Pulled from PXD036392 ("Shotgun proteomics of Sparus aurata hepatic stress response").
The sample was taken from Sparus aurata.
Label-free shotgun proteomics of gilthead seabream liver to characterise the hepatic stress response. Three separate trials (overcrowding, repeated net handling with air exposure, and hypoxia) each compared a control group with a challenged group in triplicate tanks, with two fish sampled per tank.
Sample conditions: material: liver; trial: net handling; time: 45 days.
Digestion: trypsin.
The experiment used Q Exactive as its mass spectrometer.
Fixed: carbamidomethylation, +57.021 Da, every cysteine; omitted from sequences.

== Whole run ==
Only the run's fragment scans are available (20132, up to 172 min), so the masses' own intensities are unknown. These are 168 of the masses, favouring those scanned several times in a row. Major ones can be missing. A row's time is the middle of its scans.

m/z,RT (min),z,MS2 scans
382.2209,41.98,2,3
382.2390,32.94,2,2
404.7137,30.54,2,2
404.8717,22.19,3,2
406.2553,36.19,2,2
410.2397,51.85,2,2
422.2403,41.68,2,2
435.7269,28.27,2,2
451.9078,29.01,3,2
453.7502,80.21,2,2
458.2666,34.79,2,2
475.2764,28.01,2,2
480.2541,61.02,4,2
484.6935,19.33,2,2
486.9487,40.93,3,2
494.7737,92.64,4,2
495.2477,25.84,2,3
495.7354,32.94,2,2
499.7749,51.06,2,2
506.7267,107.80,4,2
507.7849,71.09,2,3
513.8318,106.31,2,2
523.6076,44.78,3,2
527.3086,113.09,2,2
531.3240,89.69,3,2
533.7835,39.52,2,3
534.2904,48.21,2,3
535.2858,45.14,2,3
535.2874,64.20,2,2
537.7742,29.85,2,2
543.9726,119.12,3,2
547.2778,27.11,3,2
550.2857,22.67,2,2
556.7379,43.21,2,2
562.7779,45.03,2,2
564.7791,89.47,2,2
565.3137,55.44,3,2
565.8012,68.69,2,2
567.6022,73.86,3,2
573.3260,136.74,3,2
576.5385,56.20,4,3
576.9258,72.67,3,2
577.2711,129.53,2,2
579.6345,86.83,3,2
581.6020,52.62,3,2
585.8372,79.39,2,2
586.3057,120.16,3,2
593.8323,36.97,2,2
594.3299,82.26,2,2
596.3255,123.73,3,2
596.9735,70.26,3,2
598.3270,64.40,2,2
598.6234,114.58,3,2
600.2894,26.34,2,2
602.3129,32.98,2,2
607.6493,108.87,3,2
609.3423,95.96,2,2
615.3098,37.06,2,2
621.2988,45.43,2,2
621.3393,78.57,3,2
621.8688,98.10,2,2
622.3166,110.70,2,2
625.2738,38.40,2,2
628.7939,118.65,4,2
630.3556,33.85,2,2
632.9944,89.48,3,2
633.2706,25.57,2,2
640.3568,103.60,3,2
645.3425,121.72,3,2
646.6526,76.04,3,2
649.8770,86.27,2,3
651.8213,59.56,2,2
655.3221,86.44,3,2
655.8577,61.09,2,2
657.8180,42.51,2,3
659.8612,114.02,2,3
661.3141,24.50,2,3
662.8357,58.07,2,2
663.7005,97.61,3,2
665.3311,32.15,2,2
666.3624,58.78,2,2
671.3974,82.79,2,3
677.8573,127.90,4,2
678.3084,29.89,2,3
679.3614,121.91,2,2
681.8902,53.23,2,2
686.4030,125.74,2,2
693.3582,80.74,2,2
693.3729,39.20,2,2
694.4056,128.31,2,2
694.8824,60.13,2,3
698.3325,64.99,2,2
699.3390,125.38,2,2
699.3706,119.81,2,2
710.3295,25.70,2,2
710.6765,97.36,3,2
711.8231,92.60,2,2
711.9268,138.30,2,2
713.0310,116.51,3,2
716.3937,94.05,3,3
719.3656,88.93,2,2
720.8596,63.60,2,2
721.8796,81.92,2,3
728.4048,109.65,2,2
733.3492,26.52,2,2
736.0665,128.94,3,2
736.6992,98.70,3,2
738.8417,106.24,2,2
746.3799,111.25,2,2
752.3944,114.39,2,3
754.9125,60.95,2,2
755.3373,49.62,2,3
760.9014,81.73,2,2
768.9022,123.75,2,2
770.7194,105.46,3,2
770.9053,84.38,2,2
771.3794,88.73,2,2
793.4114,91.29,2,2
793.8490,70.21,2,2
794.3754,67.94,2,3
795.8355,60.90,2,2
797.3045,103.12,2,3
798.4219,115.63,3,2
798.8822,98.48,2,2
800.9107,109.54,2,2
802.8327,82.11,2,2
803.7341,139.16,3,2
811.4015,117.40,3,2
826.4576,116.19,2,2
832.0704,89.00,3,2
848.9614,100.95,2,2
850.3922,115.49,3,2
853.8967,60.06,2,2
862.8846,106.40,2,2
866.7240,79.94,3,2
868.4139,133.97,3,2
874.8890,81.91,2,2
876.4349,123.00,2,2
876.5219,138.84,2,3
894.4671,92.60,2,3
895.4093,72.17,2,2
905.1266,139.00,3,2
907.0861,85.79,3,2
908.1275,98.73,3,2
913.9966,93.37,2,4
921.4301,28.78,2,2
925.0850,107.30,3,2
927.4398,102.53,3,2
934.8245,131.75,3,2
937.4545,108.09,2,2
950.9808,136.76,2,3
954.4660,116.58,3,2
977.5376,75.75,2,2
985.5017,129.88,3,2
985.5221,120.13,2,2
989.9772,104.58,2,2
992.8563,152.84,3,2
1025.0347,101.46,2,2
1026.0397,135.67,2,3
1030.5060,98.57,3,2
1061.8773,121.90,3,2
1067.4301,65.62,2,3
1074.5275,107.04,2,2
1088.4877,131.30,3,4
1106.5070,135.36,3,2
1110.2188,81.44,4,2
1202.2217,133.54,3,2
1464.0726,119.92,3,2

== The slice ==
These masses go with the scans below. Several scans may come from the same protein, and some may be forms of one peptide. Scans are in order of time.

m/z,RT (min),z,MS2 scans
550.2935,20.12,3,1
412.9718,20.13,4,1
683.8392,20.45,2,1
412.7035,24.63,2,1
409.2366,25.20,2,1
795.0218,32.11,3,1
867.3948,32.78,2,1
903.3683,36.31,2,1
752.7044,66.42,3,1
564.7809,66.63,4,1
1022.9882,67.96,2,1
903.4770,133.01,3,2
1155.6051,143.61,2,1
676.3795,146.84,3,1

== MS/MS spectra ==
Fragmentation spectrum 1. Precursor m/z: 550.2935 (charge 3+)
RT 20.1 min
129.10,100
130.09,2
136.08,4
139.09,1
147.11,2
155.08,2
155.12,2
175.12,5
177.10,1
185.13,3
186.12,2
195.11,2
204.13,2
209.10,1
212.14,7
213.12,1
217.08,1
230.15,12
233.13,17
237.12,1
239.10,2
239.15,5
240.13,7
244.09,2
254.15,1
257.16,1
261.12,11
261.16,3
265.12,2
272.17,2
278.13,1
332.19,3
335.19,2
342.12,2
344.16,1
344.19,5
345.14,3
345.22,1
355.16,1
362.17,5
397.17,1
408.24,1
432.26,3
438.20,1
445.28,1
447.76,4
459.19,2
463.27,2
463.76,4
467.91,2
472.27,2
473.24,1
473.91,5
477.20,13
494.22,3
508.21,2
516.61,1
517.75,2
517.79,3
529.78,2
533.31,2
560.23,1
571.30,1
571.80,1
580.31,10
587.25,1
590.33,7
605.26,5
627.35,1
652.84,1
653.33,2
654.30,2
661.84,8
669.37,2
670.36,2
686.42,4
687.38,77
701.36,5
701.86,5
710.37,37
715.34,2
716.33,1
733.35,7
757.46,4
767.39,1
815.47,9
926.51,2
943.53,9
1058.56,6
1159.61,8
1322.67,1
Interpreted peaks: 136.08 [imm. Y] | 155.08 [internal PG] | 175.12 [y1] | 212.14 [b2-H2O] | 213.12 [b2-NH3] | 217.08 [internal TD] | 230.15 [b2] | 233.13 [internal PY-CO] | 237.12 [b4-NH3(2+)] | 244.09 [internal DQ] | 257.16 [internal QK] | 261.12 [internal PY] | 265.12 [internal YT] | 335.19 [y7-H2O(2+)] | 344.16 [internal PYT-H2O] | 344.19 [y7(2+)] | 345.14 [internal TDQ] | 345.22 [y3] | 362.17 [internal PYT] | 408.24 [y8(2+)] | 432.26 [y4] | 463.27 [y9-H2O(2+)] | 463.76 [y9-NH3(2+)] | 472.27 [y9(2+)] | 473.24 [b4-NH3] | 473.91 [y13(3+)] | 477.20 [internal PYTD] | 508.21 [internal YTDQ] | 516.61 [y14(3+)] | 529.78 [y10(2+)] | 533.31 [y5] | 571.30 [y11-H2O(2+)] | 571.80 [y11-H2O(2+) 13C] | 580.31 [y11(2+)] | 590.33 [y6] | 605.26 [internal PYTDQ] | 653.33 [y12-NH3(2+)] | 661.84 [y12(2+)] | 669.37 [y7-H2O] | 670.36 [y7-NH3] | 687.38 [y7] | 701.36 [y13-H2O(2+)] | 701.86 [y13-NH3(2+)] | 710.37 [y13(2+)] | 733.35 [internal PYTDQK] | 815.47 [y8] | 926.51 [y9-NH3] | 943.53 [y9] | 1058.56 [y10] | 1159.61 [y11] | 1322.67 [y12]
Ranked matches:
#1 TKPYTDQKPGTSGLR | firm, 99%
From: Phosphoglucomutase 1 (efcab7, A0A671W698)

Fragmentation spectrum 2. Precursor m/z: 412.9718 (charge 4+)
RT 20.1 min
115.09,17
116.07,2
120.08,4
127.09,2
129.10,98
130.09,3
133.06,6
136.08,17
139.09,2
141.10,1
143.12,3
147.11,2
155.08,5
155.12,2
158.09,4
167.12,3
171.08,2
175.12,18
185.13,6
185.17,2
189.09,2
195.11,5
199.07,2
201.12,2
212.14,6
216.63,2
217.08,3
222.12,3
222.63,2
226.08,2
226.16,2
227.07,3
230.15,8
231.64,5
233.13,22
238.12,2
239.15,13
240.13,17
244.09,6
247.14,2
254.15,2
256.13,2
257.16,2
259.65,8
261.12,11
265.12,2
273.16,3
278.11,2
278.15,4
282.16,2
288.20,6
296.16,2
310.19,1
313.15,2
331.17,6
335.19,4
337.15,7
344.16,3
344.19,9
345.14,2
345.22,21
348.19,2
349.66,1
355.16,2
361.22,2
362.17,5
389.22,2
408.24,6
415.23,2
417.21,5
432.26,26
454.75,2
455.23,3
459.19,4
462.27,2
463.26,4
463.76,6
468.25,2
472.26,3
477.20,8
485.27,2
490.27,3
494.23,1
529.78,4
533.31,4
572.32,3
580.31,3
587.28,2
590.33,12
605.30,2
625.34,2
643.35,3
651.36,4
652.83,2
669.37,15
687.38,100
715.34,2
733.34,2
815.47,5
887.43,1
The same neutral mass as scan 1, at another charge and at about the same time. The peaks in common include that scan's y5, y6, y7, y7(2+), y8, y8(2+), y10(2+) and y11(2+).
Interpreted peaks: 127.09 [internal PG-CO] | 136.08 [imm. Y] | 155.08 [internal PG] | 158.09 [y1-NH3] | 171.08 [internal TS-H2O] | 175.12 [y1] | 189.09 [internal TS] | 199.07 [internal TD-H2O] | 212.14 [b2-H2O] | 216.63 [y4(2+)] | 217.08 [internal TD] | 226.16 [internal KP] | 230.15 [b2] | 233.13 [internal PY-CO] | 238.12 [internal PGT-H2O] | 244.09 [internal DQ] | 256.13 [internal PGT] | 257.16 [internal QK] | 261.12 [internal PY] | 265.12 [internal YT] | 288.20 [y2] | 296.16 [b5(2+)] | 335.19 [y7-H2O(2+)] | 344.16 [internal PYT-H2O] | 344.19 [y7(2+)] | 345.14 [internal TDQ] | 345.22 [y3] | 362.17 [internal PYT] | 389.22 [internal KPY] | 408.24 [y8(2+)] | 415.23 [y4-NH3] | 432.26 [y4] | 462.27 [a4] | 463.26 [y9-H2O(2+)] | 463.76 [y9-NH3(2+)] | 472.26 [b4-H2O] | 477.20 [internal PYTD] | 490.27 [b4] | 529.78 [y10(2+)] | 533.31 [y5] | 572.32 [y6-H2O] | 580.31 [y11(2+)] | 590.33 [y6] | 652.83 [b12(2+)] | 669.37 [y7-H2O] | 687.38 [y7] | 815.47 [y8]
Ranked matches:
#1 TKPYTDQKPGTSGLR | firm, 98%
From: Phosphoglucomutase 1 (efcab7, A0A671W698)

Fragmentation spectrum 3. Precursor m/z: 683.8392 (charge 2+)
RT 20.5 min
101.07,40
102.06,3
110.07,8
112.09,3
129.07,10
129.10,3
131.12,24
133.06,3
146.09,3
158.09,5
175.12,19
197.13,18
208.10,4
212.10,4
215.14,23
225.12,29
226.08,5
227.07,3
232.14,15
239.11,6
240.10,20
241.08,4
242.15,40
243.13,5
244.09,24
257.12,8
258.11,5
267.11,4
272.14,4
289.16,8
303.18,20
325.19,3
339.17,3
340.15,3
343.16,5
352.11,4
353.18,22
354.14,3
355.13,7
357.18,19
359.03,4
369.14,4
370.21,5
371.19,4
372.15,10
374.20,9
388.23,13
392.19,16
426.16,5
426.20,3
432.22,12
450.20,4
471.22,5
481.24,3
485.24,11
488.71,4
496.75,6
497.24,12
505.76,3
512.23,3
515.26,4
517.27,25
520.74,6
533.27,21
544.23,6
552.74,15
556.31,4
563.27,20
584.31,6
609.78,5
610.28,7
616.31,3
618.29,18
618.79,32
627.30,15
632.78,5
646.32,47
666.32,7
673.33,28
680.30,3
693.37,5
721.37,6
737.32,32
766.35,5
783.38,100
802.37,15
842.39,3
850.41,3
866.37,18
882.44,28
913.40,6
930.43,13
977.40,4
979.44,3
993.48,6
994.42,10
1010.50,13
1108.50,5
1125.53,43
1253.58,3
Interpreted peaks: 101.07 [imm. Q] | 102.06 [imm. E] | 110.07 [imm. H] | 112.09 [imm. R-NH3] | 158.09 [y1-NH3] | 175.12 [y1] | 225.12 [b2-NH3] | 239.11 [internal HE-CO] | 242.15 [b2] | 244.09 [internal QD] | 267.11 [internal HE] | 272.14 [y2-NH3] | 289.16 [y2] | 339.17 [b3-H2O] | 340.15 [b3-NH3] | 343.16 [internal DQV] | 357.18 [b3] | 372.15 [internal QDQ] | 388.23 [y3] | 392.19 [y6(2+)] | 471.22 [internal QDQV] | 485.24 [b4] | 496.75 [y8-H2O(2+)] | 497.24 [y8-NH3(2+)] | 505.76 [y8(2+)] | 517.27 [y4] | 556.31 [a5] | 563.27 [y9(2+)] | 584.31 [b5] | 618.29 [y10-H2O(2+)] | 618.79 [y10-NH3(2+)] | 627.30 [y10(2+)] | 646.32 [y5] | 693.37 [a6] | 721.37 [b6] | 766.35 [y6-NH3] | 783.38 [y6] | 850.41 [b7] | 882.44 [y7] | 979.44 [b8] | 993.48 [y8-NH3] | 1010.50 [y8] | 1108.50 [y9-NH3] | 1125.53 [y9] | 1253.58 [y10]
Ranked matches:
#1 IQDQVHEEVNR | firm, 99%
From: Uncharacterized protein (LOC115574503, A0A671X3S2)
Probably mixed in: ELQQEGM(ox)TEAGR [z=2] - 232.14 [y2] | 243.13 [b2] | 303.18 [y3] | 371.19 [b3] | 432.22 [y4] | 533.27 [y5] | 680.30 [y6] | 737.32 [y7] | 866.37 [y8] | 994.42 [y9]

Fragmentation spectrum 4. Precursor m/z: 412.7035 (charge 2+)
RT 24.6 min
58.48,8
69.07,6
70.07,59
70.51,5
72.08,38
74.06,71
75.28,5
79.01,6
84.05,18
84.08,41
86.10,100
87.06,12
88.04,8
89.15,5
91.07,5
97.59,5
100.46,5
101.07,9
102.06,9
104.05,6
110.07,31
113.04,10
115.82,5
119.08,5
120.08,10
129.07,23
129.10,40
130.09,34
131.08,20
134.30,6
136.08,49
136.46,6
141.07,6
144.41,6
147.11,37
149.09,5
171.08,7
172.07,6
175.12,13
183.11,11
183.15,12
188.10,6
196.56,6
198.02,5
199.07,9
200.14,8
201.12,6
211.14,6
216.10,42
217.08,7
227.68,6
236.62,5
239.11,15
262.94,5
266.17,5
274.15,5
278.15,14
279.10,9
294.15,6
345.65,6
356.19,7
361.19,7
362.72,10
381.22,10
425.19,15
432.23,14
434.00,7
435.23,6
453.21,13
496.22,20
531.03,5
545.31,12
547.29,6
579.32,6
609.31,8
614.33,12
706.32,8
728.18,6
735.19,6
Interpreted peaks: 74.06 [a1] | 84.08 [imm. K-NH3] | 86.10 [imm. L/I] | 87.06 [imm. N] | 104.05 [imm. M] | 129.10 [y1-H2O] | 130.09 [y1-NH3] | 147.11 [y1] | 188.10 [a2] | 199.07 [b2-NH3] | 216.10 [b2] | 278.15 [y2] | 361.19 [y3-CH4SO] | 425.19 [y3] | 432.23 [y4-CH4SO] | 496.22 [y4] | 545.31 [y5-CH4SO] | 609.31 [y5] | 706.32 [y6-NH3]
Ranked matches:
#1 TNLAM(ox)MK | good, 90%

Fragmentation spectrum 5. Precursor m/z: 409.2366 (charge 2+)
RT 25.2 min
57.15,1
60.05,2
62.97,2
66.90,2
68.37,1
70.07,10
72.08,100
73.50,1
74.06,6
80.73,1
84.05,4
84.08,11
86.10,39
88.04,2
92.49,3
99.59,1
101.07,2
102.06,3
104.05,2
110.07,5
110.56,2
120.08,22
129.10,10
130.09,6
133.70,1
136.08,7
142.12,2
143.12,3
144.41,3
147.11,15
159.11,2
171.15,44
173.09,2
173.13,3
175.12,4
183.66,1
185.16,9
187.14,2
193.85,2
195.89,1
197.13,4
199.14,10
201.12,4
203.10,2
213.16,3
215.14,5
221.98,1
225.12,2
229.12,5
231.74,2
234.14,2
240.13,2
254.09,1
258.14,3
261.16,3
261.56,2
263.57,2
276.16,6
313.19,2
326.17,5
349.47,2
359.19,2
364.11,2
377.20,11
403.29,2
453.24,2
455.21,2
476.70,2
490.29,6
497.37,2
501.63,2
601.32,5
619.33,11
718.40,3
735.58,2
Interpreted peaks: 72.08 [imm. V] | 74.06 [imm. T] | 84.05 [imm. E-H2O] | 84.08 [imm. K-NH3] | 86.10 [imm. L/I] | 102.06 [imm. E] | 129.10 [y1-H2O] | 130.09 [y1-NH3] | 147.11 [y1] | 171.15 [a2] | 187.14 [internal LT-CO] | 197.13 [internal LT-H2O] | 199.14 [b2] | 201.12 [internal VE-CO] | 215.14 [internal LT] | 229.12 [internal VE] | 258.14 [y2-H2O] | 276.16 [y2] | 359.19 [y3-H2O] | 377.20 [y3] | 490.29 [y4] | 601.32 [y5-H2O] | 619.33 [y5] | 718.40 [y6]
Ranked matches:
#1 VVELTEK | firm, 99%
From: Aminomethyltransferase (AMT, A0A671YXI7)

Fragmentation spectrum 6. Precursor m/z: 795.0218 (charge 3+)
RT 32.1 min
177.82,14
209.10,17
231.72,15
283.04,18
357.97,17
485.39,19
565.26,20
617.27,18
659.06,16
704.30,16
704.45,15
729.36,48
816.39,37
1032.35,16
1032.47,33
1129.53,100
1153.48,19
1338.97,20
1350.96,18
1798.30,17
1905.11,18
Interpreted peaks: 209.10 [b2] | 565.26 [y11(2+)] | 617.27 [b6] | 729.36 [y7] | 816.39 [y8] | 1032.47 [y10] | 1129.53 [y11] | 1153.48 [b11]
Ranked matches:
#1 HAASSYSTFSNTPSESPGNSQAR | good, 90%
From: STRA6-like (stra6l, A0A671UW95)

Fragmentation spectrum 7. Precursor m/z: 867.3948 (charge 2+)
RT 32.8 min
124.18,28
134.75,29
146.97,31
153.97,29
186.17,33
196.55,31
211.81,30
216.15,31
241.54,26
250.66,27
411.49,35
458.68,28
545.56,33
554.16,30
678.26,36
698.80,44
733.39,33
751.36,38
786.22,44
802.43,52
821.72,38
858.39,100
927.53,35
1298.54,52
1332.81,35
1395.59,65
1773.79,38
Interpreted peaks: 751.36 [y7] | 858.39 [precursor-H2O(2+)] | 1298.54 [y12] | 1395.59 [y13]
Ranked matches:
#1 QPLPTDDDTTGTTESR | tentative, 60%
From: Transporter (LOC115571063, A0A671W524), if the peptide is right

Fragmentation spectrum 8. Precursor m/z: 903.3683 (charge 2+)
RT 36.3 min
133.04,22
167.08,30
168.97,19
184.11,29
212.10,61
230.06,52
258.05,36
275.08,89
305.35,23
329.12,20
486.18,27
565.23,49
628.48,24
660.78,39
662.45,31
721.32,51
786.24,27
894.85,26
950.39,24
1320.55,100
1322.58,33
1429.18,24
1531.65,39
Interpreted peaks: 133.04 [a1] | 184.11 [internal NP-CO] | 212.10 [internal NP] | 258.05 [b2-NH3] | 275.08 [b2] | 486.18 [b4] | 565.23 [y4] | 660.78 [y11(2+)] | 721.32 [y6] | 894.85 [precursor-NH3(2+)] | 950.39 [y8] | 1320.55 [y11] | 1531.65 [y13]
Ranked matches:
#1 CNPNPCLNN(deam)GVCEEK | good, 85%
From: trypsin (LOC115596837, A0A671WY39)

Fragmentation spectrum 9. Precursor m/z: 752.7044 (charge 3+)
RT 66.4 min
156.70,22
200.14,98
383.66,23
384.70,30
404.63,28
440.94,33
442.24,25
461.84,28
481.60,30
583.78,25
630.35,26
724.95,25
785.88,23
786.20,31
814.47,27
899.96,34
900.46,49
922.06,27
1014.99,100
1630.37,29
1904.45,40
Interpreted peaks: 200.14 [a2] | 442.24 [y4-H2O] | 630.35 [y6] | 814.47 [y8] | 899.96 [y17(2+)] | 900.46 [y17(2+) 13C] | 1014.99 [y19(2+)]
Ranked matches:
#1 NIDDGTADRPYSHALVAGIDR | tentative, 60%
From: 60S ribosomal protein L27 (RPL27, A0A671X2M2), if the peptide is right

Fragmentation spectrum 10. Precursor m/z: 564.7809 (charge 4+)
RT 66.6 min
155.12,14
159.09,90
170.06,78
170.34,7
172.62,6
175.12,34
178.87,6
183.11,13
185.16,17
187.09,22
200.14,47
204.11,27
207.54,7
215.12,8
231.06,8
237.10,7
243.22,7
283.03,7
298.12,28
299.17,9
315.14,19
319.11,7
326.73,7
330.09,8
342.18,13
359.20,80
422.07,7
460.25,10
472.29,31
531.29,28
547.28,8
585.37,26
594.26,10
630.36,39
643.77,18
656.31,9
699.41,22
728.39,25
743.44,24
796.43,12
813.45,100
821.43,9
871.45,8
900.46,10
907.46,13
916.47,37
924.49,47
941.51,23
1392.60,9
Interpreted peaks: 175.12 [y1] | 200.14 [a2] | 460.25 [y4] | 531.29 [y5] | 630.36 [y6] | 743.44 [y7] | 871.45 [y16(2+)]
Ranked matches:
#1 NIDDGTADRPYSHALVAGIDR | good, 90%
From: 60S ribosomal protein L27 (RPL27, A0A671X2M2)
Probably mixed in: WQNNLLPSR [z=2] - 315.14 [b2] | 359.20 [y3] | 472.29 [y4] | 585.37 [y5] | 656.31 [b5] | 699.41 [y6] | 813.45 [y7] | 941.51 [y8]

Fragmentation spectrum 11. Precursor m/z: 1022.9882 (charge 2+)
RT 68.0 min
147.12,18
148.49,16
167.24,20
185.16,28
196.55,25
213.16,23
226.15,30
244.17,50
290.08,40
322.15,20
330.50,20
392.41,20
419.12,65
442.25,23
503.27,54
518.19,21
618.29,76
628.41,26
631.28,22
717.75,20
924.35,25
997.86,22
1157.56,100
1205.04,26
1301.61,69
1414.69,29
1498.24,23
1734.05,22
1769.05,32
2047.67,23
Interpreted peaks: 185.16 [a2] | 213.16 [b2] | 226.15 [y2-H2O] | 244.17 [y2] | 290.08 [internal CE] | 419.12 [internal CEE] | 503.27 [y4] | 518.19 [internal VCEE] | 618.29 [y5] | 631.28 [b5] | 1157.56 [y11] | 1301.61 [y13] | 1414.69 [y14]
Ranked matches:
#1 IVCEELGSPANSAVN(deam)CVPK | good, 90%
From: Phosphoglucomutase 1 (efcab7, A0A671W698)

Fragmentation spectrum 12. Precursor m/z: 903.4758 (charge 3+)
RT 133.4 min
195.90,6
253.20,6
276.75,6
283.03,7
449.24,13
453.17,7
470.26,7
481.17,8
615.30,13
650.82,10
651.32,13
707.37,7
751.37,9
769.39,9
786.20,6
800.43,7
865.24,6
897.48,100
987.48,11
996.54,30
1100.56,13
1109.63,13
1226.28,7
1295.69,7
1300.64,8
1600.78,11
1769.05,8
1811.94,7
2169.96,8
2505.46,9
Interpreted peaks: none
Ranked matches: unknown

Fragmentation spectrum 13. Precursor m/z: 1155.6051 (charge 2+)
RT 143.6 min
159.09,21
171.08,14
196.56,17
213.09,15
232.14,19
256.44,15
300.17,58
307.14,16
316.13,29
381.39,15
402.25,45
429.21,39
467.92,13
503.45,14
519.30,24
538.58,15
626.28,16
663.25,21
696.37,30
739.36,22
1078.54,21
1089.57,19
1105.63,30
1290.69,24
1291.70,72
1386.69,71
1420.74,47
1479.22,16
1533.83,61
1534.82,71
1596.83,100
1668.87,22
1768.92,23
Interpreted peaks: 159.09 [imm. W] | 300.17 [b2] | 307.14 [y2] | 316.13 [internal WE] | 429.21 [b3] | 519.30 [y4] | 626.28 [internal PAEAQE] | 696.37 [b6-H2O] | 1089.57 [y9] | 1386.69 [y12] | 1420.74 [b13] | 1596.83 [y14] | 1768.92 [y16]
Ranked matches:
#1 LWELTAPLPAEAQELEIVCK | good, 90%
From: Sulfite oxidase, mitochondrial (SUOX, A0A671Y9Y1)

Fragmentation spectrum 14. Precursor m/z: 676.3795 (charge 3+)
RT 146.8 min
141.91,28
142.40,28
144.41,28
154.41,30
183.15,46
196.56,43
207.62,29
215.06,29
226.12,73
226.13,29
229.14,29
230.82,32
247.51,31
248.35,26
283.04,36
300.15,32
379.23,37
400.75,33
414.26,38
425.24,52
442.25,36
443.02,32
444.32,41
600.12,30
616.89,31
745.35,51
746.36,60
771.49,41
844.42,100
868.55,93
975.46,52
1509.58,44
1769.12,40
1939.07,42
Interpreted peaks: 300.15 [internal DIA] | 425.24 [internal PLVD] | 444.32 [y4] | 745.35 [b6] | 771.49 [y7] | 844.42 [b7] | 868.55 [y8] | 975.46 [b8]
Ranked matches:
#1 IYQDPQVMLAPLVDIALK | good, 90%
From: Phosphoglucomutase 1 (efcab7, A0A671W698)

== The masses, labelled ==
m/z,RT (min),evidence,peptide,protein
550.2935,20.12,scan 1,TKPYTDQKPGTSGLR,efcab7
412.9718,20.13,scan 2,TKPYTDQKPGTSGLR,efcab7
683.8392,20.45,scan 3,IQDQVHEEVNR,Uncharacterized protein (A0A671X3S2)
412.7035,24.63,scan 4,TNLAM(ox)MK,-
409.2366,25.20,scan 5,VVELTEK,AMT
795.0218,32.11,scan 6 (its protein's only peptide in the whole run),HAASSYSTFSNTPSESPGNSQAR,stra6l (rests on one peptide)
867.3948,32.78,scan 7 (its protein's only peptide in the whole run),QPLPTDDDTTGTTESR (uncertain),"Transporter (A0A671W524), if the peptide is right (rests on one peptide)"
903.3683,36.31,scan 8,CNPNPCLNN(deam)GVCEEK,trypsin (A0A671WY39)
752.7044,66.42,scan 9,NIDDGTADRPYSHALVAGIDR (uncertain),"RPL27, if the peptide is right"
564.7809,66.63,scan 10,NIDDGTADRPYSHALVAGIDR,RPL27
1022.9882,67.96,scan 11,IVCEELGSPANSAVN(deam)CVPK,efcab7
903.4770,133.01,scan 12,unknown,-
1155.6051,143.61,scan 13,LWELTAPLPAEAQELEIVCK,SUOX
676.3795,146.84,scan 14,IYQDPQVMLAPLVDIALK,efcab7

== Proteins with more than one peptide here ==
- Scans 1, 2, 11 and 14: 3 peptides of Phosphoglucomutase 1 (efcab7, A0A671W698). These scans cover residues 69-83, 295-313 and 587-604 of its 621 residues.